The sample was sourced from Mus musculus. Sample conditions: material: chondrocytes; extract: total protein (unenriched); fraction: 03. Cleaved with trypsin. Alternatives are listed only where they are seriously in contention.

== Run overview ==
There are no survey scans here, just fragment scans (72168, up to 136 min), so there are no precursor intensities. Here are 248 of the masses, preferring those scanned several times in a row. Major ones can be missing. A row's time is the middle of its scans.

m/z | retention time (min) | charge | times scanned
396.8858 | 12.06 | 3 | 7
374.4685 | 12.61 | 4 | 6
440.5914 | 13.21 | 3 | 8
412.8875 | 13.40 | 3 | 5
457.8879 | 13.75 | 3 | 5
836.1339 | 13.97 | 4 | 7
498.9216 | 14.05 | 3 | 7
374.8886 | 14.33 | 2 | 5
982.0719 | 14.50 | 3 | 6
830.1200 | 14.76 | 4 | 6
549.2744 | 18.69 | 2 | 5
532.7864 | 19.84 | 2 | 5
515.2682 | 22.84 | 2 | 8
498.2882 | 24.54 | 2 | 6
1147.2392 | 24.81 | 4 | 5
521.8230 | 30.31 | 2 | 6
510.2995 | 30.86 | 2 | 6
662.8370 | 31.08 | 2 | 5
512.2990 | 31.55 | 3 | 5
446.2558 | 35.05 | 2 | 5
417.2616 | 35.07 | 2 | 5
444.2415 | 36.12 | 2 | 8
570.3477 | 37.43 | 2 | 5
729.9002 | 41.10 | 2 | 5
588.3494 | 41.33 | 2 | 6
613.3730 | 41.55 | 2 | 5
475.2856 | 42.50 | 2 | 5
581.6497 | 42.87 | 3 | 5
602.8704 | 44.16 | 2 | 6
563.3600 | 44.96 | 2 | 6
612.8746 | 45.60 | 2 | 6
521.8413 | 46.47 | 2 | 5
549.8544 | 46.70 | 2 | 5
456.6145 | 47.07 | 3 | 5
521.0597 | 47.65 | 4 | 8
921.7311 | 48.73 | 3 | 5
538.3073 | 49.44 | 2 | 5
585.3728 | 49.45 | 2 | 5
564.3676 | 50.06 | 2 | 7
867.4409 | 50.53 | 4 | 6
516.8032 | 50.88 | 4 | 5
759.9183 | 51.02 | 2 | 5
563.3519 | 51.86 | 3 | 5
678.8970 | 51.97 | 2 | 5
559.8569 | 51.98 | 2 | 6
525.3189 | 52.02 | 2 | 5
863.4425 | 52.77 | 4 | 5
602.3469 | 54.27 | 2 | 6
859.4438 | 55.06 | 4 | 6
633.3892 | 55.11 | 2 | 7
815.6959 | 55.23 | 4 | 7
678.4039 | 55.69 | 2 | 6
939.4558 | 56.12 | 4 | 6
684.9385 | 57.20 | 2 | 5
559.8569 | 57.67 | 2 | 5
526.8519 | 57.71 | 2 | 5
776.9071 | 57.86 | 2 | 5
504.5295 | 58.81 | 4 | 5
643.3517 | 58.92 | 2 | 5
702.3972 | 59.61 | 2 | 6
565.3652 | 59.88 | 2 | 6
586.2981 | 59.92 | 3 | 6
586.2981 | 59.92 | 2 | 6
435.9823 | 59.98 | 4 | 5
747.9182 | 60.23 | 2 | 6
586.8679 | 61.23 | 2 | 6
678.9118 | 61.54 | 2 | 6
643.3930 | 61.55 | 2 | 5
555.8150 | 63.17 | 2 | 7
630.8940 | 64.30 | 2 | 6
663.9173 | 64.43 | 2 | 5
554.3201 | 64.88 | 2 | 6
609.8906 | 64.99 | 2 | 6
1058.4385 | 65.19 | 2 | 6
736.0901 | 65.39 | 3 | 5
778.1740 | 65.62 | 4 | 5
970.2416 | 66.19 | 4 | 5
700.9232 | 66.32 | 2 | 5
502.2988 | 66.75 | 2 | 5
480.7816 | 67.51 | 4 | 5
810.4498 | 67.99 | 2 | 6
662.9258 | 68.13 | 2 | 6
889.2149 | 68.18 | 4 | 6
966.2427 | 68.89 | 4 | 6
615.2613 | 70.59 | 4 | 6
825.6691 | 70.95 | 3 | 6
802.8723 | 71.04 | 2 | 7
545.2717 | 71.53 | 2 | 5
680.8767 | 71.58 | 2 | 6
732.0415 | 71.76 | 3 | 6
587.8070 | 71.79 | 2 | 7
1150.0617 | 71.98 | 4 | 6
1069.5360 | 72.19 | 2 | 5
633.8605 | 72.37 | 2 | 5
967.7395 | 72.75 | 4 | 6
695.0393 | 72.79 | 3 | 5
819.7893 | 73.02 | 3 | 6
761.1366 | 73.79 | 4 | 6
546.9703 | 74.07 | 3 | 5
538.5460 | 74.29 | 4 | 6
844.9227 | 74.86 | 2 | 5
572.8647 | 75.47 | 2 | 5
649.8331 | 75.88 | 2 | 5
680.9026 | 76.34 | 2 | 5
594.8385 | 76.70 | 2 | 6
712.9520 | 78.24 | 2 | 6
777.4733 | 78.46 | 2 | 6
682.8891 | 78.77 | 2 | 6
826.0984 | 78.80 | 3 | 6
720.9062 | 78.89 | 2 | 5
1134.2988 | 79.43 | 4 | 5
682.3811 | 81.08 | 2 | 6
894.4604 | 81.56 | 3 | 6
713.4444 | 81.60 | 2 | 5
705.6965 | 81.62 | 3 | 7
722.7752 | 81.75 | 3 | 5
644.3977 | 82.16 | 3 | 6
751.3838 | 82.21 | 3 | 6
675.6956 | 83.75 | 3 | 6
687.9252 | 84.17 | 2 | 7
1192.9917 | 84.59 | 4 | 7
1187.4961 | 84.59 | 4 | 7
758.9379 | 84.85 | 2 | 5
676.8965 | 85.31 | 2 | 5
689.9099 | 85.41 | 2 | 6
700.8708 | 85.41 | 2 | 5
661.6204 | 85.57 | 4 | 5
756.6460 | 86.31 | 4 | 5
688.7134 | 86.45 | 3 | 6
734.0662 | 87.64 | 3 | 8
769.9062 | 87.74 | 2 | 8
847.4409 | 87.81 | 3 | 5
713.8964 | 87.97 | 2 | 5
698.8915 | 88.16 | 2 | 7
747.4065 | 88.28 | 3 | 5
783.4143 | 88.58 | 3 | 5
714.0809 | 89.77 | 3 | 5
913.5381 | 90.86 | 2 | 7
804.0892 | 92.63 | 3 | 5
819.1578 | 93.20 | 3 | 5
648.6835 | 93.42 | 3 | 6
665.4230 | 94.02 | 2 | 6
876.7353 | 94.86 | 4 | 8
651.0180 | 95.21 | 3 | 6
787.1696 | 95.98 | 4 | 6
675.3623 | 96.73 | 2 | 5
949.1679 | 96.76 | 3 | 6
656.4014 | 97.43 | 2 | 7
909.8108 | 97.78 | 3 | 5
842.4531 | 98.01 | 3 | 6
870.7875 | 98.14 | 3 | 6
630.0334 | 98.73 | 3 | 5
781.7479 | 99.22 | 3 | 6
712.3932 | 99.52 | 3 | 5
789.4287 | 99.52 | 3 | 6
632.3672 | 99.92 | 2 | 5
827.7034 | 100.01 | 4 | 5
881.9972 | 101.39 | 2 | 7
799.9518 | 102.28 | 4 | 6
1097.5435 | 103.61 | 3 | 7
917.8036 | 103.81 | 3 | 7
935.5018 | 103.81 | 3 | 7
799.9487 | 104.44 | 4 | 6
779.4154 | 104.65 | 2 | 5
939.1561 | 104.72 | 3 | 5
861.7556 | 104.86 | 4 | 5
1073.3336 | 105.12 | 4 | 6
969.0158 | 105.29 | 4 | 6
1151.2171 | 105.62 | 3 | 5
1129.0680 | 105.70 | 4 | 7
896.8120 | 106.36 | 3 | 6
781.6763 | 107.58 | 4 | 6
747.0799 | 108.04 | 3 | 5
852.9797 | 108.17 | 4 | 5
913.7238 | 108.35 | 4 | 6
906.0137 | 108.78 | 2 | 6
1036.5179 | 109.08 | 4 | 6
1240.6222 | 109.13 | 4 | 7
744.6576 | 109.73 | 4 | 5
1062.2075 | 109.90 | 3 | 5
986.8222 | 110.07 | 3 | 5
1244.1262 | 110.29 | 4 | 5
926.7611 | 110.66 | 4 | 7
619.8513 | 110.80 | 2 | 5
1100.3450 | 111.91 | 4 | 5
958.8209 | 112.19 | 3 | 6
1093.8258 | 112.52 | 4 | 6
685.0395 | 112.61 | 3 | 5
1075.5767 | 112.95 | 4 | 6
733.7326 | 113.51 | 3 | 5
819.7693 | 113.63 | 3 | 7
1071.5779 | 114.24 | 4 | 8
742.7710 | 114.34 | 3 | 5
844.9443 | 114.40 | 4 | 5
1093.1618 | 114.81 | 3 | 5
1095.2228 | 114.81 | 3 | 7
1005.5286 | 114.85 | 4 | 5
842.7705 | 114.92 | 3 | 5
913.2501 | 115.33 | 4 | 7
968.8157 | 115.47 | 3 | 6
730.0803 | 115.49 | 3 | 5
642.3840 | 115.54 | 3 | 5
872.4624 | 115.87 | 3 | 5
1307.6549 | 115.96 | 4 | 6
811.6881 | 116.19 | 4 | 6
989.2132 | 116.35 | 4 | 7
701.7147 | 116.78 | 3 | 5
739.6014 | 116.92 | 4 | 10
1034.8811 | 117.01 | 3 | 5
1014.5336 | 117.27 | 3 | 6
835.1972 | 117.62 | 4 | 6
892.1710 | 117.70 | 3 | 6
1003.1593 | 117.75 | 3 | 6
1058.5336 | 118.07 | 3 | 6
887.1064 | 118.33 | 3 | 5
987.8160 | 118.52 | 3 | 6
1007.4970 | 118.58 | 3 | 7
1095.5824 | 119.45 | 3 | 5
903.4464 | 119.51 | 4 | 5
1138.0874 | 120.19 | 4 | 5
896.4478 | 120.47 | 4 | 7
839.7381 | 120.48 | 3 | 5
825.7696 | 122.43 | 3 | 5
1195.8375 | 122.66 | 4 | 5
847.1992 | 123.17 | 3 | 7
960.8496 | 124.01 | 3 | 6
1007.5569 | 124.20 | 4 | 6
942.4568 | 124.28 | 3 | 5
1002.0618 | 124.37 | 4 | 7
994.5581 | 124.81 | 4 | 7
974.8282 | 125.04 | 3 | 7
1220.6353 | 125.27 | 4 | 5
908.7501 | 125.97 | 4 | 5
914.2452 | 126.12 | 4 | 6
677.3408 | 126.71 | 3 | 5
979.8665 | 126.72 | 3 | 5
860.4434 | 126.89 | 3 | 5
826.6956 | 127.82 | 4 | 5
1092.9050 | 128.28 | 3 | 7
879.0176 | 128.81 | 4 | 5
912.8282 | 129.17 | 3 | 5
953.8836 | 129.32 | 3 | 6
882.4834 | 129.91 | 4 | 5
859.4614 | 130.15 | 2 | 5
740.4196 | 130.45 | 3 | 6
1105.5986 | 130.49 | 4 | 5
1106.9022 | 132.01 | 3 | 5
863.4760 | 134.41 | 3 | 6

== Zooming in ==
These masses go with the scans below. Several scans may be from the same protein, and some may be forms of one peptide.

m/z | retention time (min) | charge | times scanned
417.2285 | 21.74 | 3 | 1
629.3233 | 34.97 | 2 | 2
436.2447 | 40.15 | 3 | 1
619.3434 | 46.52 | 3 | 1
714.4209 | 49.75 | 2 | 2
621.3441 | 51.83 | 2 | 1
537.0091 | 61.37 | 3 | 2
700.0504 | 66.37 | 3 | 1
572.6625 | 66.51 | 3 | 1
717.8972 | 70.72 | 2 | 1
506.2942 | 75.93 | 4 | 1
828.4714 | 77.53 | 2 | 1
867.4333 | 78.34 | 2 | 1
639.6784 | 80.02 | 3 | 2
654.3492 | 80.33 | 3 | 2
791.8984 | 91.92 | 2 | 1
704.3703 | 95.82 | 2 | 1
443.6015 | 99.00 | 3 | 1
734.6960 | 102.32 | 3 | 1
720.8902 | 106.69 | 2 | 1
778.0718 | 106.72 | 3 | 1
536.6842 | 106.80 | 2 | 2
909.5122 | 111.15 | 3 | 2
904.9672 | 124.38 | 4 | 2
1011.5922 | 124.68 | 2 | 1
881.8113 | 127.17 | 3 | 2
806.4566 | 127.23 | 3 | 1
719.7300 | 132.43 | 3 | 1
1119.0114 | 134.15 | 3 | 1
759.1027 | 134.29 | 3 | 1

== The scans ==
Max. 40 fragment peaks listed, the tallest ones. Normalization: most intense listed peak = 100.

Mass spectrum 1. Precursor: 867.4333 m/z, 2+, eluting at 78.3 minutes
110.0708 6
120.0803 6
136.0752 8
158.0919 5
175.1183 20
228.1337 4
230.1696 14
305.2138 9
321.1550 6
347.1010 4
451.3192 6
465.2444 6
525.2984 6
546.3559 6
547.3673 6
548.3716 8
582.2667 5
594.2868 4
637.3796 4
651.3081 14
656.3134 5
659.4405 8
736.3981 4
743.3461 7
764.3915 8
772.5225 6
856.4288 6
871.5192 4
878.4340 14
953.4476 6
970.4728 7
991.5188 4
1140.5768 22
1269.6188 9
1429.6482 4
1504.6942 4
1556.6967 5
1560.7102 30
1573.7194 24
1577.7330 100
Candidate: [TMTpro]-C[Carbamidomethyl]EGINISGNFYR
Posterior probability: 99%
Source protein: Large ribosomal subunit protein uL13 (Rpl13a, P19253)
Peak identities: 120.08 -> imm(F), 136.08 -> imm(Y), 158.09 -> y(1)-NH3, 175.12 -> y(1), 305.21 -> cleaved tag, 321.16 -> y(2)-NH3, 465.24 -> b(1), 582.27 -> y(4)-NH3, 594.29 -> b(2), 651.31 -> b(3), 656.31 -> y(5), 736.40 -> a(4), 743.35 -> y(6), 764.39 -> b(4), 856.43 -> y(7), 878.43 -> b(5), 953.45 -> y(8)-NH3, 970.47 -> y(8), 991.52 -> b(6), 1140.58 -> y(10), 1269.62 -> y(11)

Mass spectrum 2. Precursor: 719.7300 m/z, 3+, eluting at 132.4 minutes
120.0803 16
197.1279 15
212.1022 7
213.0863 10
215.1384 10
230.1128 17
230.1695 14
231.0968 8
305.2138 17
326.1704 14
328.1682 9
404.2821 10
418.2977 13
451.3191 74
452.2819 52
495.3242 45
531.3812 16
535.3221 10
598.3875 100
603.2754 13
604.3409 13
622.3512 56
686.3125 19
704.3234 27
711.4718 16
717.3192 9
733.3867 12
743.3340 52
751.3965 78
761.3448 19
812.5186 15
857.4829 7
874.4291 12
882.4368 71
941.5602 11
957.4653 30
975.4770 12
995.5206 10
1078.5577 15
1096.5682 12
Candidate: [TMTpro]-FC[Trioxidation]TGLTQIETLFK[TMTpro]
Posterior probability: 90%
Source protein: Creatine kinase B-type (Ckb, Q04447)
Peak identities: 120.08 -> imm(F), 197.13 -> LT-H2O internal, 212.10 -> TQ-H2O internal, 213.09 -> ET-H2O internal, 215.14 -> LT internal, 230.11 -> TQ internal, 231.10 -> ET internal, 305.21 -> cleaved tag, 451.32 -> y(1), 452.28 -> b(1), 598.39 -> y(2), 603.28 -> b(2), 686.31 -> b(3)-H2O, 704.32 -> b(3), 711.47 -> y(3), 743.33 -> b(4)-H2O, 761.34 -> b(4), 812.52 -> y(4), 874.43 -> b(5), 941.56 -> y(5), 957.47 -> b(6)-H2O, 975.48 -> b(6)

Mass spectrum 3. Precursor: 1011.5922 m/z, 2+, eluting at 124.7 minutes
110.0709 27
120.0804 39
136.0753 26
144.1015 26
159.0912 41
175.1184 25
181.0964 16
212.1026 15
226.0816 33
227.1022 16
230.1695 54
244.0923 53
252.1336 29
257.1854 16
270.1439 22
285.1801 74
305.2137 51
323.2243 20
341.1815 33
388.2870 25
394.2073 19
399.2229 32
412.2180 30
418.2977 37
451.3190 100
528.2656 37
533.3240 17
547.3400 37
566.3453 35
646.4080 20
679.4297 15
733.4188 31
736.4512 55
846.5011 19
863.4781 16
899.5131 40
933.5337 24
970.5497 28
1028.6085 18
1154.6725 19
Candidate: [TMTpro]-LEWLSLLPDAEK[TMTpro]
Posterior probability: 99%
Source protein: Extended synaptotagmin-1 (Esyt1, Q3U7R1)
Peak identities: 159.09 -> imm(W), 305.21 -> cleaved tag, 418.30 -> b(1), 451.32 -> y(1), 547.34 -> b(2), 733.42 -> b(3), 846.50 -> b(4), 863.48 -> y(5), 933.53 -> b(5), 1028.61 -> b(6)-H2O

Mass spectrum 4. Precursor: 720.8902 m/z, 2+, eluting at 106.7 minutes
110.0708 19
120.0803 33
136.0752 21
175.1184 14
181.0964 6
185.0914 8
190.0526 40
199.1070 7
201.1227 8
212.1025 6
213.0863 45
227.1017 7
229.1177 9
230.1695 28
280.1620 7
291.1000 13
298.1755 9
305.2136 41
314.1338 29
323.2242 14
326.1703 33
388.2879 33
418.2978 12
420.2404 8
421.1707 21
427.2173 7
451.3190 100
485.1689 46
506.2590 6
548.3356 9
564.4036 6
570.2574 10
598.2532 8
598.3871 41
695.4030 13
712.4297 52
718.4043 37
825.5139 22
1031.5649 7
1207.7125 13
Candidate: [Acetyl]-M[Oxidation]TPDLLNFK[TMTpro]
Posterior probability: 99%
Source protein: a variant or close relative of TRIO and F-actin-binding protein (Triobp, Q99KW3)
Peak identities: 120.08 -> imm(F), 181.10 -> TP-H2O internal, 185.09 -> PD-CO internal, 190.05 -> b(1), 199.11 -> TP internal, 201.12 -> DL-CO internal, 213.09 -> PD internal, 227.10 -> b(2)-CH4SO, 229.12 -> DL internal, 291.10 -> b(2), 305.21 -> cleaved tag, 314.13 -> TPD internal, 326.17 -> PDL internal, 427.22 -> TPDL internal, 451.32 -> y(1), 485.17 -> b(4)-H2O, 598.25 -> b(5)-H2O, 598.39 -> y(2), 695.40 -> y(3)-NH3, 712.43 -> y(3), 825.51 -> y(4)

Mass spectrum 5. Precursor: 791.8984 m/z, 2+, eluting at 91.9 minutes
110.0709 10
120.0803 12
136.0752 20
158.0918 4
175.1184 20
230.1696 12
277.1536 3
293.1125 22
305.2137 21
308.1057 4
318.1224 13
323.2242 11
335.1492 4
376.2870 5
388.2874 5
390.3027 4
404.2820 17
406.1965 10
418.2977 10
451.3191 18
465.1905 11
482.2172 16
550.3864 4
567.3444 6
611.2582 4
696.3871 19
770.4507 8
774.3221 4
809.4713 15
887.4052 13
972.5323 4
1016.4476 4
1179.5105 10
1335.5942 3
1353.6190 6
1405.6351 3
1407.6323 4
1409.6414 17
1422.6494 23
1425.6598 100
Candidate: [TMTpro]-VYEIYEFC[Carbamidomethyl]R
Posterior probability: 99%
Source protein: Ubiquitin-protein ligase E3A (Ube3a, O08759)
Peak identities: 120.08 -> imm(F), 136.08 -> imm(Y), 158.09 -> y(1)-NH3, 175.12 -> y(1), 277.15 -> IY internal, 293.11 -> YE internal, 305.21 -> cleaved tag, 308.11 -> FC[Carbamidomethyl] internal, 318.12 -> y(2)-NH3, 335.15 -> y(2), 376.29 -> a(1), 404.28 -> b(1), 406.20 -> YEI internal, 465.19 -> y(3)-NH3, 482.22 -> y(3), 567.34 -> b(2), 611.26 -> y(4), 696.39 -> b(3), 774.32 -> y(5), 809.47 -> b(4), 887.41 -> y(6), 972.53 -> b(5), 1016.45 -> y(7), 1179.51 -> y(8)

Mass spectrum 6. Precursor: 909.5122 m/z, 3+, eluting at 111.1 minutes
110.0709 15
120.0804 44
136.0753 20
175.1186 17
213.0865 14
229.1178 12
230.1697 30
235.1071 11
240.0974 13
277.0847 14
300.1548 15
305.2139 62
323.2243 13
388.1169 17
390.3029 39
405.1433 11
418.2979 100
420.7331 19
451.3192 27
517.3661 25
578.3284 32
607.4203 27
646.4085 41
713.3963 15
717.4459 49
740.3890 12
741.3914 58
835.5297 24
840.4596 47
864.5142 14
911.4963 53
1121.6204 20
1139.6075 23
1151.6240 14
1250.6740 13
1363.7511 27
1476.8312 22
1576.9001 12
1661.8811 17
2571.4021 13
Candidate: [TMTpro]-IVEAFGTEVLLENGDIDRK[TMTpro]
Posterior probability: 99%
Source protein: Dephospho-CoA kinase domain-containing protein (Dcakd, Q8BHC4)
Peak identities: 120.08 -> imm(F), 229.12 -> VE internal, 300.15 -> VEA internal, 305.21 -> cleaved tag, 390.30 -> a(1), 418.30 -> b(1), 451.32 -> y(1), 517.37 -> b(2), 607.42 -> y(2), 646.41 -> b(3), 717.45 -> b(4), 835.53 -> y(4), 864.51 -> b(5), 1121.62 -> y(7), 1151.62 -> b(8), 1363.75 -> y(9), 1476.83 -> y(10)

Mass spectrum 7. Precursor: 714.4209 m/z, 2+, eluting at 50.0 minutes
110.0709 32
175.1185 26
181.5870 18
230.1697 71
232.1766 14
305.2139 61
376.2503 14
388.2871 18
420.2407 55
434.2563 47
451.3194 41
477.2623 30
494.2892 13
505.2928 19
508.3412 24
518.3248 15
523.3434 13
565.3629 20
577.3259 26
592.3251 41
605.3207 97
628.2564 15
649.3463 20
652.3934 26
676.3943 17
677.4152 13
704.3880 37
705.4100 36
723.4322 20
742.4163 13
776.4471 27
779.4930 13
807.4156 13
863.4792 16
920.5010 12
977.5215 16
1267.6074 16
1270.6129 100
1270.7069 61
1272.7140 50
Candidate: [TMTpro]-EASLASNK[TMTpro]
Posterior probability: 99%
Source protein: Proteoglycan 4 (Prg4, Q9JM99)
Peak identities: 305.21 -> cleaved tag, 434.26 -> b(1), 451.32 -> y(1), 505.29 -> b(2), 565.36 -> y(2), 592.33 -> b(3), 652.39 -> y(3), 677.42 -> a(4), 705.41 -> b(4), 723.43 -> y(4), 776.45 -> b(5), 863.48 -> b(6), 977.52 -> b(7)
Probable co-eluting peptide: [TMTpro]-SAGEGTLGK[TMTpro], charge 2, m/z 714.42; its peaks: 508.34 -> y(2), 649.35 -> b(4), 779.49 -> y(5), 807.42 -> b(6), 920.50 -> b(7)

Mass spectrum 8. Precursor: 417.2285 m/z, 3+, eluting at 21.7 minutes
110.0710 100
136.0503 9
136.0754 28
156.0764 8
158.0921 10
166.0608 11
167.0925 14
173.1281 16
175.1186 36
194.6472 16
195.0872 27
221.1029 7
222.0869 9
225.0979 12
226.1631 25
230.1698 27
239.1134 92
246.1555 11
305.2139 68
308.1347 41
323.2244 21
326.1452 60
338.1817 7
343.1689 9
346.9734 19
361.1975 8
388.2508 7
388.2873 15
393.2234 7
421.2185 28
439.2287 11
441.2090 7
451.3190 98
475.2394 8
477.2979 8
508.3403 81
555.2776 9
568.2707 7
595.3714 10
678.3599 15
Candidate: THSIESSGK[TMTpro]
Posterior probability: 99%
Source protein: Dual specificity mitogen-activated protein kinase kinase 4 (Map2k4, P47809)
Peak identities: 110.07 -> imm(H), 221.10 -> b(2)-H2O, 225.10 -> HS internal, 226.16 -> y(1)++, 239.11 -> b(2), 305.21 -> cleaved tag, 308.13 -> b(3)-H2O, 326.15 -> b(3), 338.18 -> HSI internal, 421.22 -> b(4)-H2O, 439.23 -> b(4), 451.32 -> y(1), 508.34 -> y(2), 568.27 -> b(5), 595.37 -> y(3)

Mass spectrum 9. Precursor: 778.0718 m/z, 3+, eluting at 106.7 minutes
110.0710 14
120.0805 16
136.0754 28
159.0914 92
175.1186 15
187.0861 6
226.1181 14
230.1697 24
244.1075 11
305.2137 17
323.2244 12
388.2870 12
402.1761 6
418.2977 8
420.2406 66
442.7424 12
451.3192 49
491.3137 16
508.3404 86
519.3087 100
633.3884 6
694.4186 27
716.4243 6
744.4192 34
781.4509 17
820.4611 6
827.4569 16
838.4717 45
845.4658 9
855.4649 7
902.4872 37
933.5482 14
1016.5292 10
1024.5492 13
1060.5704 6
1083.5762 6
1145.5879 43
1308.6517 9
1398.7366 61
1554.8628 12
Candidate: [TMTpro]-DVPQTGWGYWGSWGK[TMTpro]
Posterior probability: 99%
Source protein: Protein FAM114A2 (Fam114a2, Q8VE88)
Peak identities: 136.08 -> imm(Y), 159.09 -> imm(W), 226.12 -> PQ internal, 244.11 -> GW internal, 305.21 -> cleaved tag, 402.18 -> TGWG internal, 420.24 -> b(1), 451.32 -> y(1), 491.31 -> a(2), 508.34 -> y(2), 519.31 -> b(2), 694.42 -> y(3), 716.42 -> a(4), 744.42 -> b(4), 781.45 -> y(4), 820.46 -> y(5)-H2O, 827.46 -> b(5)-H2O, 838.47 -> y(5), 845.47 -> b(5), 902.49 -> b(6), 1024.55 -> y(6), 1145.59 -> b(8), 1308.65 -> b(9)

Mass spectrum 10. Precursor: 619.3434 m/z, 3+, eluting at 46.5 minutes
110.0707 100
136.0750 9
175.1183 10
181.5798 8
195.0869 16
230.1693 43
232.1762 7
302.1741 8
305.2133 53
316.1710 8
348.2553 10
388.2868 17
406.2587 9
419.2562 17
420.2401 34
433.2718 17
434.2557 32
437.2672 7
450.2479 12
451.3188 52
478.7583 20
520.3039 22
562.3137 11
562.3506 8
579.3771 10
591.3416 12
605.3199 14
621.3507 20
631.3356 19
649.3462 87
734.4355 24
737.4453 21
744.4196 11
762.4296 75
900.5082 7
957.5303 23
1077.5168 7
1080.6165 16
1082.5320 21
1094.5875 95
Candidate: [TMTpro]-ENTLHGYGTQK[TMTpro]
Posterior probability: 99%
Source protein: TRIO and F-actin-binding protein (Triobp, Q99KW3)
Peak identities: 110.07 -> imm(H), 136.08 -> imm(Y), 195.09 -> HG internal, 305.21 -> cleaved tag, 406.26 -> a(1), 434.26 -> b(1), 450.25 -> b(5)++, 451.32 -> y(1), 478.76 -> b(6)++, 520.30 -> a(2), 562.35 -> y(2)-NH3, 579.38 -> y(2), 621.35 -> a(3), 631.34 -> b(3)-H2O, 649.35 -> b(3), 734.44 -> a(4), 737.45 -> y(4), 744.42 -> b(4)-H2O, 762.43 -> b(4), 900.51 -> y(5), 957.53 -> y(6), 1094.59 -> y(7)

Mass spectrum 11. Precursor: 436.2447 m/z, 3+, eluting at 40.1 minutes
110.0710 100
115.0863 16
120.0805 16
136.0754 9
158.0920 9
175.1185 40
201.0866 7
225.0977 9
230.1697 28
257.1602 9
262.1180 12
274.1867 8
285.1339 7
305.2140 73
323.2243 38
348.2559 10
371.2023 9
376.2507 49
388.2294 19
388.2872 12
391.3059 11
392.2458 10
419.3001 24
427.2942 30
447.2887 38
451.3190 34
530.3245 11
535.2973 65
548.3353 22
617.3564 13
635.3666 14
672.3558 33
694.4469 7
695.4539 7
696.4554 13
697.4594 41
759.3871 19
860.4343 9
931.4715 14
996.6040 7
Candidate: [TMTpro]-AATSHFNVR
Posterior probability: 99%
Source protein: N-acetylgalactosamine kinase (Galk2, Q68FH4)
Peak identities: 110.07 -> imm(H), 120.08 -> imm(F), 158.09 -> y(1)-NH3, 175.12 -> y(1), 225.10 -> SH internal, 257.16 -> y(2)-NH3, 262.12 -> FN internal, 274.19 -> y(2), 285.13 -> HF internal, 305.21 -> cleaved tag, 348.26 -> a(1), 371.20 -> y(3)-NH3, 376.25 -> b(1), 388.23 -> y(3), 447.29 -> b(2), 530.32 -> b(3)-H2O, 535.30 -> y(4), 548.34 -> b(3), 617.36 -> b(4)-H2O, 635.37 -> b(4), 672.36 -> y(5), 759.39 -> y(6), 860.43 -> y(7), 931.47 -> y(8)

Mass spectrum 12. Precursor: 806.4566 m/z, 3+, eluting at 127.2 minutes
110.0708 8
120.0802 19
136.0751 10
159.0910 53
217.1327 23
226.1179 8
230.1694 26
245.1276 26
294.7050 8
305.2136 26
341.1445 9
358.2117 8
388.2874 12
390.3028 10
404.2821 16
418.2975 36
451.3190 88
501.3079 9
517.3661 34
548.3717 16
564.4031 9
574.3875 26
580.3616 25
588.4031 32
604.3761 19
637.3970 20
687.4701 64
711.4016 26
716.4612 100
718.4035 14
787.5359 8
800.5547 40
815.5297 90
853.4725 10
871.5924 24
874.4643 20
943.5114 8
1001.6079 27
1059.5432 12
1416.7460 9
Candidate: [TMTpro]-IVAQVWPFLGQYMEK[TMTpro]
Posterior probability: 99%
Source protein: Extended synaptotagmin-1 (Esyt1, Q3U7R1)
Peak identities: 120.08 -> imm(F), 136.08 -> imm(Y), 159.09 -> imm(W), 217.13 -> PF-CO internal, 245.13 -> PF internal, 305.21 -> cleaved tag, 358.21 -> PFL internal, 390.30 -> a(1), 418.30 -> b(1), 451.32 -> y(1), 517.37 -> b(2), 580.36 -> y(2), 588.40 -> b(3), 711.40 -> y(3), 716.46 -> b(4), 787.54 -> a(5), 815.53 -> b(5), 874.46 -> y(4), 1001.61 -> b(6), 1059.54 -> y(6), 1416.75 -> y(9)

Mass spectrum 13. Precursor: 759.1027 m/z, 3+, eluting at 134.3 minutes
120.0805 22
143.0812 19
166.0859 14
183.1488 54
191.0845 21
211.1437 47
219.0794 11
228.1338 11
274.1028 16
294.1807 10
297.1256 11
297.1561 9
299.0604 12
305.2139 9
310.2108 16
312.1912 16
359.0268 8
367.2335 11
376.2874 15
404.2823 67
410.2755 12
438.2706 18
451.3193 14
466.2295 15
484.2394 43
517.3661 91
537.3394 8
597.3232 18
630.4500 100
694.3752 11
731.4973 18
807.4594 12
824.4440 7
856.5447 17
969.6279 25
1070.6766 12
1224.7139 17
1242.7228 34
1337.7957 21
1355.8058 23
Candidate: [TMTpro]-VILEPLTGDLPIVGAVSMF
Posterior probability: 99%
Source protein: Extended synaptotagmin-1 (Esyt1, Q3U7R1)
Peak identities: 120.08 -> imm(F), 166.09 -> y(1), 183.15 -> PL-CO internal, 191.08 -> SM-CO internal, 211.14 -> PL internal, 219.08 -> SM internal, 228.13 -> VGA internal, 274.10 -> TGD internal, 294.18 -> PLT-H2O internal, 297.13 -> y(2), 305.21 -> cleaved tag, 310.21 -> PIV internal, 312.19 -> PLT internal, 367.23 -> PIVG internal, 376.29 -> a(1), 404.28 -> b(1), 438.27 -> PIVGA internal, 484.24 -> PLTGD internal, 517.37 -> b(2), 537.34 -> PIVGAV internal, 597.32 -> PLTGDL internal, 630.45 -> b(3), 856.54 -> b(5), 969.63 -> b(6), 1070.68 -> b(7), 1224.71 -> b(9)-H2O, 1242.72 -> b(9), 1337.80 -> b(10)-H2O, 1355.81 -> b(10)

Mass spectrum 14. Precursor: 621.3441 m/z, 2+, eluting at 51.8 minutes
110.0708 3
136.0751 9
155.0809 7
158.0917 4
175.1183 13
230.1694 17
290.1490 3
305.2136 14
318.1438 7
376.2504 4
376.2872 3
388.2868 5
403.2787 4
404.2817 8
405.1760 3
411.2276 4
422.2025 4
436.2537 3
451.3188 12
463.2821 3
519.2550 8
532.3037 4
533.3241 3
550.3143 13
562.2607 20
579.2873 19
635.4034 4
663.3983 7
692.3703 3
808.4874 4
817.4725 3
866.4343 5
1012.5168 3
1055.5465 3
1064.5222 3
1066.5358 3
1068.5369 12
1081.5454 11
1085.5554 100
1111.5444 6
Candidate: [TMTpro]-ASSIPGYSR
Posterior probability: 99%
Source protein: Exportin-4 (Xpo4, Q9ESJ0)
Peak identities: 136.08 -> imm(Y), 158.09 -> y(1)-NH3, 175.12 -> y(1), 290.15 -> y(5)++, 305.21 -> cleaved tag, 318.14 -> PGY internal, 376.25 -> b(1), 405.18 -> PGYS internal, 463.28 -> b(2), 532.30 -> b(3)-H2O, 550.31 -> b(3), 562.26 -> y(5)-NH3, 579.29 -> y(5), 635.40 -> a(4), 663.40 -> b(4), 692.37 -> y(6), 817.47 -> b(6), 866.43 -> y(8)

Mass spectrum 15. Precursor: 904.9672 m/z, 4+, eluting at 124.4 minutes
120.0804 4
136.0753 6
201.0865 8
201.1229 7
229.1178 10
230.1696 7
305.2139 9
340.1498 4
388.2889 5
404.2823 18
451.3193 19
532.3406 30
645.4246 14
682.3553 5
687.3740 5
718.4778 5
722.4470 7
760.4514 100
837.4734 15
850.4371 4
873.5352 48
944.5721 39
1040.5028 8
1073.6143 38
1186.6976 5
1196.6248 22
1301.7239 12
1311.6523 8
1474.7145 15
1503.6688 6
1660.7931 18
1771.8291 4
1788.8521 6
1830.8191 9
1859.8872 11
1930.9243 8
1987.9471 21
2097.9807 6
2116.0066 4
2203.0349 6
Candidate: [TMTpro]-VQLDLAEIDLSQGAAQWYDLMDDRDK[TMTpro]
Posterior probability: 99%
Source protein: Extended synaptotagmin-1 (Esyt1, Q3U7R1)
Peak identities: 136.08 -> imm(Y), 201.09 -> AE internal, 201.12 -> LS internal, 229.12 -> LD internal, 305.21 -> cleaved tag, 404.28 -> b(1), 451.32 -> y(1), 532.34 -> b(2), 645.42 -> b(3), 722.45 -> y(3), 760.45 -> b(4), 837.47 -> y(4), 873.54 -> b(5), 944.57 -> b(6), 1073.61 -> b(7), 1186.70 -> b(8), 1196.62 -> y(7), 1301.72 -> b(9), 1311.65 -> y(8), 1474.71 -> y(9), 1660.79 -> y(10), 1771.83 -> y(11)-NH3, 1788.85 -> y(11), 1859.89 -> y(12), 1930.92 -> y(13), 1987.95 -> y(14), 2097.98 -> y(15)-H2O, 2116.01 -> y(15), 2203.03 -> y(16)

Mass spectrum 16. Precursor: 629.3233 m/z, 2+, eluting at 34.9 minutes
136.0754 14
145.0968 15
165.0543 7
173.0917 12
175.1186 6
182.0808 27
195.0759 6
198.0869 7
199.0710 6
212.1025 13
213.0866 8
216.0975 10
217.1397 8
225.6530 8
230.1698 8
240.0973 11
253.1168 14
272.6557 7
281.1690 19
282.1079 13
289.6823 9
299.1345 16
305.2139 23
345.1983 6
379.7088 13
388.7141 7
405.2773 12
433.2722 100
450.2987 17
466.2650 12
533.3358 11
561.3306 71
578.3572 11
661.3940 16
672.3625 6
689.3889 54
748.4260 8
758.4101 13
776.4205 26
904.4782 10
Candidate: [TMTpro]-QQQSQTAY
Posterior probability: 99%
Source protein: Eukaryotic translation initiation factor 3 subunit C (Eif3c, Q8R1B4)
Peak identities: 136.08 -> imm(Y), 145.10 -> TA-CO internal, 173.09 -> TA internal, 182.08 -> y(1), 198.09 -> QS-H2O internal, 216.10 -> QS internal, 253.12 -> y(2), 305.21 -> cleaved tag, 405.28 -> a(1), 433.27 -> b(1), 533.34 -> a(2), 561.33 -> b(2), 661.39 -> a(3), 672.36 -> b(3)-NH3, 689.39 -> b(3), 748.43 -> a(4), 758.41 -> b(4)-H2O, 776.42 -> b(4), 904.48 -> b(5)

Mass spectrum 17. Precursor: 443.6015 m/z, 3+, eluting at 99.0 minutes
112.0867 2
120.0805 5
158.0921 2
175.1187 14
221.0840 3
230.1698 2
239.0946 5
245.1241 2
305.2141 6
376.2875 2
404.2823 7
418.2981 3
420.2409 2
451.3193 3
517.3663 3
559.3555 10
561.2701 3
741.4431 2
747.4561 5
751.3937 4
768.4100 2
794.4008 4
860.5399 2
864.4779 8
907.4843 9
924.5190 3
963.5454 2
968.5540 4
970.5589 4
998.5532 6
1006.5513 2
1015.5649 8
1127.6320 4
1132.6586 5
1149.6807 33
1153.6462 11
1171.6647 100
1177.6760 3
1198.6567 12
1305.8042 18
Candidate: none found

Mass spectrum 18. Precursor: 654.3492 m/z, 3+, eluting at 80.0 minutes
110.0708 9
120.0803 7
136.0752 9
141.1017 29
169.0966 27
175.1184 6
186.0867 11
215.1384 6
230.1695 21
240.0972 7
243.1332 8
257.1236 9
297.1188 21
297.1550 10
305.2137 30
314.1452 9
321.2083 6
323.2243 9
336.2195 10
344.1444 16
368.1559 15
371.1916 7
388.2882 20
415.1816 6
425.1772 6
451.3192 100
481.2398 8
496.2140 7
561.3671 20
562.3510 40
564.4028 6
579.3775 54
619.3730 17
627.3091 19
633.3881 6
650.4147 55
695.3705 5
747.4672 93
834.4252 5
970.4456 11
Candidate: LEQGQAIDDLMPAQK[TMTpro]
Posterior probability: 99%
Source protein: Creatine kinase B-type (Ckb, Q04447)
Peak identities: 141.10 -> PA-CO internal, 169.10 -> PA internal, 186.09 -> QG internal, 215.14 -> a(2), 243.13 -> b(2), 257.12 -> GQA internal, 297.16 -> PAQ internal, 305.21 -> cleaved tag, 314.15 -> QGQ internal, 344.14 -> IDD internal, 371.19 -> b(3), 415.18 -> AIDD internal, 451.32 -> y(1), 561.37 -> y(2)-H2O, 562.35 -> y(2)-NH3, 579.38 -> y(2), 627.31 -> b(6), 633.39 -> y(3)-NH3, 650.41 -> y(3), 747.47 -> y(4), 970.45 -> b(9)

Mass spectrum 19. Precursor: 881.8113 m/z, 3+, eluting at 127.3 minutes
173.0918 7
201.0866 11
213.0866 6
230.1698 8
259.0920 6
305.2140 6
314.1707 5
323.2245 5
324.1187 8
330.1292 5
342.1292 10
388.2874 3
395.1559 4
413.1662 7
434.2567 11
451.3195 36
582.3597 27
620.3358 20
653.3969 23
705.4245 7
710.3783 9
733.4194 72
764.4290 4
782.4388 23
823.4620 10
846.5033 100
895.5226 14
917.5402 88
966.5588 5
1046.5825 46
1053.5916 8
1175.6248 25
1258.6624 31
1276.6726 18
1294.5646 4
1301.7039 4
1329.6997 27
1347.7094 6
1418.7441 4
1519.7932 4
Candidate: [TMTpro]-EWLLAEETAATASAIEAMK[TMTpro]
Posterior probability: 99%
Source protein: TRIO and F-actin-binding protein (Triobp, Q99KW3)
Peak identities: 173.09 -> TA internal, 201.09 -> AE internal, 259.09 -> EE internal, 305.21 -> cleaved tag, 314.17 -> LAE internal, 330.13 -> AEE internal, 434.26 -> b(1), 451.32 -> y(1), 582.36 -> y(2), 620.34 -> b(2), 653.40 -> y(3), 705.42 -> a(3), 733.42 -> b(3), 764.43 -> y(4)-H2O, 782.44 -> y(4), 846.50 -> b(4), 895.52 -> y(5), 917.54 -> b(5), 966.56 -> y(6), 1046.58 -> b(6), 1053.59 -> y(7), 1175.62 -> b(7), 1258.66 -> b(8)-H2O, 1276.67 -> b(8), 1329.70 -> b(9)-H2O, 1347.71 -> b(9), 1418.74 -> b(10), 1519.79 -> b(11)

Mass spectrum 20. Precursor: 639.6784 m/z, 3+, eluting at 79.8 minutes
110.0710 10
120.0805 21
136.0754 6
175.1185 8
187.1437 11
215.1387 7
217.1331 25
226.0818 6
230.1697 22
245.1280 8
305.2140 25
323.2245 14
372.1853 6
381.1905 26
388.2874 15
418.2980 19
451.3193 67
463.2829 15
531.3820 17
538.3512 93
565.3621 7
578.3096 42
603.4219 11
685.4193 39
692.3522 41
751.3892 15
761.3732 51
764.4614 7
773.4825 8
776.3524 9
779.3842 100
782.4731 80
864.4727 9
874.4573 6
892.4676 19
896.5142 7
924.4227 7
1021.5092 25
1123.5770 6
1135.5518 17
Candidate: [TMTpro]-SADNSLENPFSK[TMTpro]
Posterior probability: 99%
Source protein: Disabled homolog 2 (Dab2, P98078)
Peak identities: 120.08 -> imm(F), 217.13 -> PF-CO internal, 245.13 -> PF internal, 305.21 -> cleaved tag, 451.32 -> y(1), 463.28 -> b(2), 538.35 -> y(2), 578.31 -> b(3), 685.42 -> y(3), 692.35 -> b(4), 751.39 -> a(5), 761.37 -> b(5)-H2O, 764.46 -> y(4)-H2O, 779.38 -> b(5), 782.47 -> y(4), 864.47 -> a(6), 874.46 -> b(6)-H2O, 892.47 -> b(6), 896.51 -> y(5), 1021.51 -> b(7), 1135.55 -> b(8)

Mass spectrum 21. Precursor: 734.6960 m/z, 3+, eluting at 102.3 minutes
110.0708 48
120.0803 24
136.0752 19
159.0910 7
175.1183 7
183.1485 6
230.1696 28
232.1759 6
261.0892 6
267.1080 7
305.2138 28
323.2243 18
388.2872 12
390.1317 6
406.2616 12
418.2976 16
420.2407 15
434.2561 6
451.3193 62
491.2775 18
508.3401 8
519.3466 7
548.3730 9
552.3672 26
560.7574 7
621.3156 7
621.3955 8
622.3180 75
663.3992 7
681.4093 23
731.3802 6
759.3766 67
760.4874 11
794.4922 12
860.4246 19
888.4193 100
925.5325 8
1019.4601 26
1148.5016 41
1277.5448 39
Candidate: [TMTpro]-DAMHEMEEMIETK[TMTpro]
Posterior probability: 99%
Source protein: Nucleolar protein 14 (Nop14, Q8R3N1)
Peak identities: 110.07 -> imm(H), 261.09 -> EM internal, 267.11 -> HE internal, 305.21 -> cleaved tag, 390.13 -> EME internal, 420.24 -> b(1), 451.32 -> y(1), 491.28 -> b(2), 552.37 -> y(2), 622.32 -> b(3), 663.40 -> y(3)-H2O, 681.41 -> y(3), 731.38 -> a(4), 759.38 -> b(4), 794.49 -> y(4), 860.42 -> a(5), 888.42 -> b(5), 925.53 -> y(5), 1019.46 -> b(6), 1148.50 -> b(7), 1277.54 -> b(8)

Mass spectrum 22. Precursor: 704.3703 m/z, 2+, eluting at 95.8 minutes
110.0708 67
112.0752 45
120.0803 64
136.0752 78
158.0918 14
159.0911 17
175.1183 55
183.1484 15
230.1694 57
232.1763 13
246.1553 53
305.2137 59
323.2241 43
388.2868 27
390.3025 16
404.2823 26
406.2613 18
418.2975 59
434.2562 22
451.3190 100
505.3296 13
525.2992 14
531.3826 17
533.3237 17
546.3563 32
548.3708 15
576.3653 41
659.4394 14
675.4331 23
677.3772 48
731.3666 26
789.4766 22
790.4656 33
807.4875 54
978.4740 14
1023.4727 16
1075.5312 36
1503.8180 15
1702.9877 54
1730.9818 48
Candidate: unassigned

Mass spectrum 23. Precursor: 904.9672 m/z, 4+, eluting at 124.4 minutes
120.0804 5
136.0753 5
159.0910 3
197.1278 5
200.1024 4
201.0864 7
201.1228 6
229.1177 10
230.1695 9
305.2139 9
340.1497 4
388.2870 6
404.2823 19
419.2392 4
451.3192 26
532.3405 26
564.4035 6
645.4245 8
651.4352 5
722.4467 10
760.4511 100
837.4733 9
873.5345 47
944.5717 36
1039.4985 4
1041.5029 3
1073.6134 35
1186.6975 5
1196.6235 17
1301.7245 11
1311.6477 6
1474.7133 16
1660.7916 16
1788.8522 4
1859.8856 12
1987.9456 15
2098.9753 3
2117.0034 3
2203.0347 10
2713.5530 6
Same precursor as scan 15 and at about the same time. Shared peaks include that scan's y(7), y(8), y(9), y(10), y(11), y(12), y(14) and y(16).
Candidate: [TMTpro]-VQLDLAEIDLSQGAAQWYDLMDDRDK[TMTpro]
Posterior probability: 99%
Source protein: Extended synaptotagmin-1 (Esyt1, Q3U7R1)
Peak identities: 136.08 -> imm(Y), 159.09 -> imm(W), 200.10 -> AQ internal, 201.09 -> AE internal, 201.12 -> LS internal, 229.12 -> LD internal, 305.21 -> cleaved tag, 404.28 -> b(1), 419.24 -> y(4)++, 451.32 -> y(1), 532.34 -> b(2), 645.42 -> b(3), 722.45 -> y(3), 760.45 -> b(4), 837.47 -> y(4), 873.53 -> b(5), 944.57 -> b(6), 1073.61 -> b(7), 1186.70 -> b(8), 1196.62 -> y(7), 1301.72 -> b(9), 1311.65 -> y(8), 1474.71 -> y(9), 1660.79 -> y(10), 1788.85 -> y(11), 1859.89 -> y(12), 1987.95 -> y(14), 2098.98 -> y(15)-NH3, 2203.03 -> y(16)

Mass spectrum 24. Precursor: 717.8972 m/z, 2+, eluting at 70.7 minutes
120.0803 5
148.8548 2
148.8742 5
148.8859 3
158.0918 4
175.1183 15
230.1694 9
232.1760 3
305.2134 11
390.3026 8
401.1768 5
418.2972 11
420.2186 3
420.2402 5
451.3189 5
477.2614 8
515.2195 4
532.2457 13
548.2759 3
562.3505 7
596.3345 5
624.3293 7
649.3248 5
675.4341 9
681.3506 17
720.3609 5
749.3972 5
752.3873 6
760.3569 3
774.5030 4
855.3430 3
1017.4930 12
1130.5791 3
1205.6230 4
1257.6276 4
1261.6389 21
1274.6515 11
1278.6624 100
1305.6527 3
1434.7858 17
Candidate: [TMTpro]-LGSLVENNER
Posterior probability: 99%
Source protein: Eukaryotic translation initiation factor 3 subunit C (Eif3c, Q8R1B4)
Peak identities: 158.09 -> y(1)-NH3, 175.12 -> y(1), 305.21 -> cleaved tag, 390.30 -> a(1), 401.18 -> y(3)-NH3, 418.30 -> b(1), 515.22 -> y(4)-NH3, 532.25 -> y(4), 562.35 -> b(3), 675.43 -> b(4), 760.36 -> y(6), 774.50 -> b(5), 1017.49 -> y(9), 1434.79 -> prec

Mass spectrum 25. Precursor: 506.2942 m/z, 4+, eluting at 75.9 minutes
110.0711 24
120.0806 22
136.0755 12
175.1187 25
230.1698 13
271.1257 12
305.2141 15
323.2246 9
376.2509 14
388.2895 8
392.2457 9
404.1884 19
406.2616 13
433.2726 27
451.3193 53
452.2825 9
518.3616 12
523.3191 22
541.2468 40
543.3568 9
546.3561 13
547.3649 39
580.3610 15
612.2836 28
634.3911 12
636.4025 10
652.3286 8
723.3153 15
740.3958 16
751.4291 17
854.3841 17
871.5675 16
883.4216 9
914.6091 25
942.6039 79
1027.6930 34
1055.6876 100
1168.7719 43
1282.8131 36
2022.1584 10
Candidate: [TMTpro]-RVPLTALLNQAHNDR
Posterior probability: 99%
Source protein: TRIO and F-actin-binding protein (Triobp, Q99KW3)
Peak identities: 110.07 -> imm(H), 175.12 -> y(1), 271.13 -> y(4)++, 305.21 -> cleaved tag, 404.19 -> y(3), 541.25 -> y(4), 543.36 -> b(2)-NH3, 612.28 -> y(5), 723.32 -> y(6)-NH3, 854.38 -> y(7), 871.57 -> b(5), 914.61 -> a(6), 942.60 -> b(6), 1027.69 -> a(7), 1055.69 -> b(7), 1168.77 -> b(8), 1282.81 -> b(9), 2022.16 -> prec

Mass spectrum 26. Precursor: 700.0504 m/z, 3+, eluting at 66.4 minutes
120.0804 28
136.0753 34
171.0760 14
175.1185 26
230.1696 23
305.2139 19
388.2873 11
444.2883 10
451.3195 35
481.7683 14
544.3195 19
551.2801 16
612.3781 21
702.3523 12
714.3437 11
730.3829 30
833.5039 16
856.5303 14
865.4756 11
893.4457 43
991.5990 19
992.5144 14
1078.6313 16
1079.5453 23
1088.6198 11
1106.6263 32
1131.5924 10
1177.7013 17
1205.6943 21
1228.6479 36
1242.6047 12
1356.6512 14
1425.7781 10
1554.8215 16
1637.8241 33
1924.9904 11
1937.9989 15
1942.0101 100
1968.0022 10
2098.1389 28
Candidate: [TMTpro]-RPAINYSVYGEAAQVR
Posterior probability: 99%
Source protein: Proteoglycan 4 (Prg4, Q9JM99)
Peak identities: 136.08 -> imm(Y), 175.12 -> y(1), 305.21 -> cleaved tag, 544.32 -> y(5), 612.38 -> b(3)-NH3, 730.38 -> y(7), 856.53 -> b(5), 893.45 -> y(8), 992.51 -> y(9), 1078.63 -> a(7), 1079.55 -> y(10), 1088.62 -> b(7)-H2O, 1106.63 -> b(7), 1177.70 -> a(8), 1205.69 -> b(8), 1242.60 -> y(11), 1356.65 -> y(12), 1425.78 -> b(10), 1554.82 -> b(11), 1637.82 -> y(15), 2098.14 -> prec

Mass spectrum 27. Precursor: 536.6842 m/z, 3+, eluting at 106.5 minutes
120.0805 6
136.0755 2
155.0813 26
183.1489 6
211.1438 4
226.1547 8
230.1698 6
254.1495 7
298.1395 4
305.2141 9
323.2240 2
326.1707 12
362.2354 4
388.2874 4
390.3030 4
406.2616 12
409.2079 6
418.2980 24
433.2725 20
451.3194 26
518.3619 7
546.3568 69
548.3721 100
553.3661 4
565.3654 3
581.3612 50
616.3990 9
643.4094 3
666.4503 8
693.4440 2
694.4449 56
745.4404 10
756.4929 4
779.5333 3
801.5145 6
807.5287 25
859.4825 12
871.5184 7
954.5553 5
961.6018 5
Candidate: [TMTpro]-LYIIPGVPK[TMTpro]
Posterior probability: 99%
Source protein: m7GpppN-mRNA hydrolase (Dcp2, Q9CYC6)
Peak identities: 136.08 -> imm(Y), 155.08 -> PG internal, 183.15 -> IP-CO internal, 211.14 -> IP internal, 254.15 -> PGV internal, 305.21 -> cleaved tag, 390.30 -> a(1), 418.30 -> b(1), 451.32 -> y(1), 548.37 -> y(2), 553.37 -> a(2), 581.36 -> b(2), 666.45 -> a(3), 694.44 -> b(3), 779.53 -> a(4), 801.51 -> y(5), 807.53 -> b(4), 961.60 -> b(6)

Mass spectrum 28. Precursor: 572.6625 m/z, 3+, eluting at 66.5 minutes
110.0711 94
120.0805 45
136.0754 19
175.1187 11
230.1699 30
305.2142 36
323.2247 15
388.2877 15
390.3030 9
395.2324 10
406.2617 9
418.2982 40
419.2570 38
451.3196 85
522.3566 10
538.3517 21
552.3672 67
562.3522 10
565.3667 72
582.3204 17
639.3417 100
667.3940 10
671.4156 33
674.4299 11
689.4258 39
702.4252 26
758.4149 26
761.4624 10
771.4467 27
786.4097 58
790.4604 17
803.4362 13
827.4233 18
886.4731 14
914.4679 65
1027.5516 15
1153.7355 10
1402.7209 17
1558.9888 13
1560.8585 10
Candidate: [TMTpro]-NYGFQIHTK[TMTpro]
Posterior probability: 99%
Source protein: TRIO and F-actin-binding protein (Triobp, Q99KW3) (or a close relative)
Peak identities: 110.07 -> imm(H), 120.08 -> imm(F), 136.08 -> imm(Y), 305.21 -> cleaved tag, 419.26 -> b(1), 451.32 -> y(1), 552.37 -> y(2), 582.32 -> b(2), 639.34 -> b(3), 671.42 -> y(3)-H2O, 689.43 -> y(3), 758.41 -> a(4), 786.41 -> b(4), 886.47 -> a(5), 914.47 -> b(5), 1027.55 -> b(6)

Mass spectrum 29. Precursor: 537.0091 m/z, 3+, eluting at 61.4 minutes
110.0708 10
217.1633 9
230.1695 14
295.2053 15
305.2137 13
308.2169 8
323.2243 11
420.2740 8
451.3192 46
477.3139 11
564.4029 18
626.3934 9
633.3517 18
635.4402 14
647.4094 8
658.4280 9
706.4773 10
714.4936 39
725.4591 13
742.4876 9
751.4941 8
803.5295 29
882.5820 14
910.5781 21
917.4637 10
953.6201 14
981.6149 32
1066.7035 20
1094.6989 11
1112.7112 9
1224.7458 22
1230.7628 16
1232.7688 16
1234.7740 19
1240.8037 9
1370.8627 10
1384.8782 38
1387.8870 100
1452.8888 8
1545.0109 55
Candidate: [TMTpro]-RM[Oxidation]VVPAALK[TMTpro]
Posterior probability: 99%
Source protein: Large ribosomal subunit protein uL13 (Rpl13a, P19253)
Peak identities: 305.21 -> cleaved tag, 451.32 -> y(1), 564.40 -> y(2), 635.44 -> y(3), 706.48 -> y(4), 742.49 -> b(4)-CH4SO, 803.53 -> y(5), 910.58 -> b(6)-CH4SO, 981.61 -> b(7)-CH4SO, 1094.70 -> b(8)-CH4SO

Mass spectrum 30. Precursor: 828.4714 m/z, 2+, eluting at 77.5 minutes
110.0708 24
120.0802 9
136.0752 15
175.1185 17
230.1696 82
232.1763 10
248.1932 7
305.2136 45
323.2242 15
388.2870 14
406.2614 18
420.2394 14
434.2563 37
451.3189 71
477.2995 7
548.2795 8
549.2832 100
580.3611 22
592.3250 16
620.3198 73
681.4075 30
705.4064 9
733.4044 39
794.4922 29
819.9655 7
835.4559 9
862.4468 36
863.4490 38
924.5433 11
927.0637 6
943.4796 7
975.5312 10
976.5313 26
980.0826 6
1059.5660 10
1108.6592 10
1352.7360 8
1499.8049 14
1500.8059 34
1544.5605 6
Candidate: [TMTpro]-EDALELTEK[TMTpro]
Posterior probability: 99%
Source protein: Nucleolar protein 14 (Nop14, Q8R3N1)
Peak identities: 305.21 -> cleaved tag, 406.26 -> a(1), 434.26 -> b(1), 451.32 -> y(1), 549.28 -> b(2), 580.36 -> y(2), 592.33 -> a(3), 620.32 -> b(3), 681.41 -> y(3), 705.41 -> a(4), 733.40 -> b(4), 794.49 -> y(4), 862.45 -> b(5), 863.45 -> b(5) isotope, 975.53 -> b(6)

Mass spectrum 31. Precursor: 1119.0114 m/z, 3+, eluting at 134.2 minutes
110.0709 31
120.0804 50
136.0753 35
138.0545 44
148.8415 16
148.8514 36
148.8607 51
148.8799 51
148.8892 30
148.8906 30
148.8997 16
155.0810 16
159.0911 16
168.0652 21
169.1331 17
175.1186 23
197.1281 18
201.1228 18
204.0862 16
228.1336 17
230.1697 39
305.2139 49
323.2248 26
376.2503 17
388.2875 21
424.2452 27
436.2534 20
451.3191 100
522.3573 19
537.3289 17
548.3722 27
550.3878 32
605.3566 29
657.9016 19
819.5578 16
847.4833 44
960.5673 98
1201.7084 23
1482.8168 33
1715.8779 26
Candidate: [TMTpro]-ATQIELLQLLVQIAAENNLGVGVIVK[TMTpro]
Posterior probability: 90%
Source protein: Eukaryotic translation initiation factor 3 subunit C (Eif3c, Q8R1B4)
Peak identities: 305.21 -> cleaved tag, 376.25 -> b(1), 451.32 -> y(1), 550.39 -> y(2), 605.36 -> b(3), 819.56 -> y(5), 847.48 -> b(5), 960.57 -> b(6), 1201.71 -> b(8)

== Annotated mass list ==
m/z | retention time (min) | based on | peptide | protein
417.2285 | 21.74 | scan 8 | THSIESSGK[TMTpro] | Map2k4
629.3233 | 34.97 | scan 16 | [TMTpro]-QQQSQTAY | Eif3c
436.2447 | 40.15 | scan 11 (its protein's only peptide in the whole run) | [TMTpro]-AATSHFNVR | Galk2 (rests on one peptide)
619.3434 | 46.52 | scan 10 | [TMTpro]-ENTLHGYGTQK[TMTpro] | Triobp
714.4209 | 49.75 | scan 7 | [TMTpro]-EASLASNK[TMTpro] | Prg4
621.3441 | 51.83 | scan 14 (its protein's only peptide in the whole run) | [TMTpro]-ASSIPGYSR | Xpo4 (rests on one peptide)
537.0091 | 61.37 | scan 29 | [TMTpro]-RM[Oxidation]VVPAALK[TMTpro] | Rpl13a
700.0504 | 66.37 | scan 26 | [TMTpro]-RPAINYSVYGEAAQVR | Prg4
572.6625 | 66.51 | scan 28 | [TMTpro]-NYGFQIHTK[TMTpro] | Triobp (or a close relative)
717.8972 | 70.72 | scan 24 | [TMTpro]-LGSLVENNER | Eif3c
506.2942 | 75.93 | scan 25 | [TMTpro]-RVPLTALLNQAHNDR | Triobp
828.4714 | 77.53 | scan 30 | [TMTpro]-EDALELTEK[TMTpro] | Nop14
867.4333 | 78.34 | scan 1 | [TMTpro]-C[Carbamidomethyl]EGINISGNFYR | Rpl13a
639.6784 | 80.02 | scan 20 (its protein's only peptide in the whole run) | [TMTpro]-SADNSLENPFSK[TMTpro] | Dab2 (rests on one peptide)
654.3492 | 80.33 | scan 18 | LEQGQAIDDLMPAQK[TMTpro] | Ckb
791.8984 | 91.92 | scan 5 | [TMTpro]-VYEIYEFC[Carbamidomethyl]R | Ube3a
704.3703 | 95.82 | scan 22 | unlabelled | -
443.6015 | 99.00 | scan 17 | unlabelled | -
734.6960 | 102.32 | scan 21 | [TMTpro]-DAMHEMEEMIETK[TMTpro] | Nop14
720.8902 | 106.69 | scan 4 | [Acetyl]-M[Oxidation]TPDLLNFK[TMTpro] | a variant or close relative of Triobp
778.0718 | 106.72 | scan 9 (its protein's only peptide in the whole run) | [TMTpro]-DVPQTGWGYWGSWGK[TMTpro] | Fam114a2 (rests on one peptide)
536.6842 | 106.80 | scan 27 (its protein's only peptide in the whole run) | [TMTpro]-LYIIPGVPK[TMTpro] | Dcp2 (rests on one peptide)
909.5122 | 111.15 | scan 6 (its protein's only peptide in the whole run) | [TMTpro]-IVEAFGTEVLLENGDIDRK[TMTpro] | Dcakd (rests on one peptide)
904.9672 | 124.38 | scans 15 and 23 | [TMTpro]-VQLDLAEIDLSQGAAQWYDLMDDRDK[TMTpro] | Esyt1
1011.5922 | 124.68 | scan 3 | [TMTpro]-LEWLSLLPDAEK[TMTpro] | Esyt1
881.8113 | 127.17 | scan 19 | [TMTpro]-EWLLAEETAATASAIEAMK[TMTpro] | Triobp
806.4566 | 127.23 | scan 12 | [TMTpro]-IVAQVWPFLGQYMEK[TMTpro] | Esyt1
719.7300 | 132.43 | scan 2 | [TMTpro]-FC[Trioxidation]TGLTQIETLFK[TMTpro] | Ckb
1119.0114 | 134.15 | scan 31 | [TMTpro]-ATQIELLQLLVQIAAENNLGVGVIVK[TMTpro] | Eif3c
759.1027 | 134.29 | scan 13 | [TMTpro]-VILEPLTGDLPIVGAVSMF | Esyt1

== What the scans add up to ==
- Scans 1 and 29: 2 peptides of Large ribosomal subunit protein uL13 (Rpl13a, P19253). These scans cover residues 38-49 and 117-125 of its 203 residues.
- Scans 2 and 18: 2 peptides of Creatine kinase B-type (Ckb, Q04447). These scans cover residues 253-265 and 367-381 of its 381 residues.
- Scans 3, 12, 13, 15 and 23: 4 peptides of Extended synaptotagmin-1 (Esyt1, Q3U7R1). These scans cover residues 135-149, 235-253, 436-447 and 1064-1089 of its 1092 residues.
- Scans 4, 10, 19, 25 and 28: 5 peptides of TRIO and F-actin-binding protein (Triobp, Q99KW3) or of its close relatives.
- Scans 7 and 26: 2 peptides of Proteoglycan 4 (Prg4, Q9JM99). These scans cover residues 270-277 and 934-949 of its 1054 residues.
- Scans 16, 24 and 31: 3 peptides of Eukaryotic translation initiation factor 3 subunit C (Eif3c, Q8R1B4). These scans cover residues 346-371, 861-870 and 904-911 of its 911 residues.
- Scans 21 and 30: 2 peptides of Nucleolar protein 14 (Nop14, Q8R3N1). These scans cover residues 210-218 and 526-538 of its 860 residues.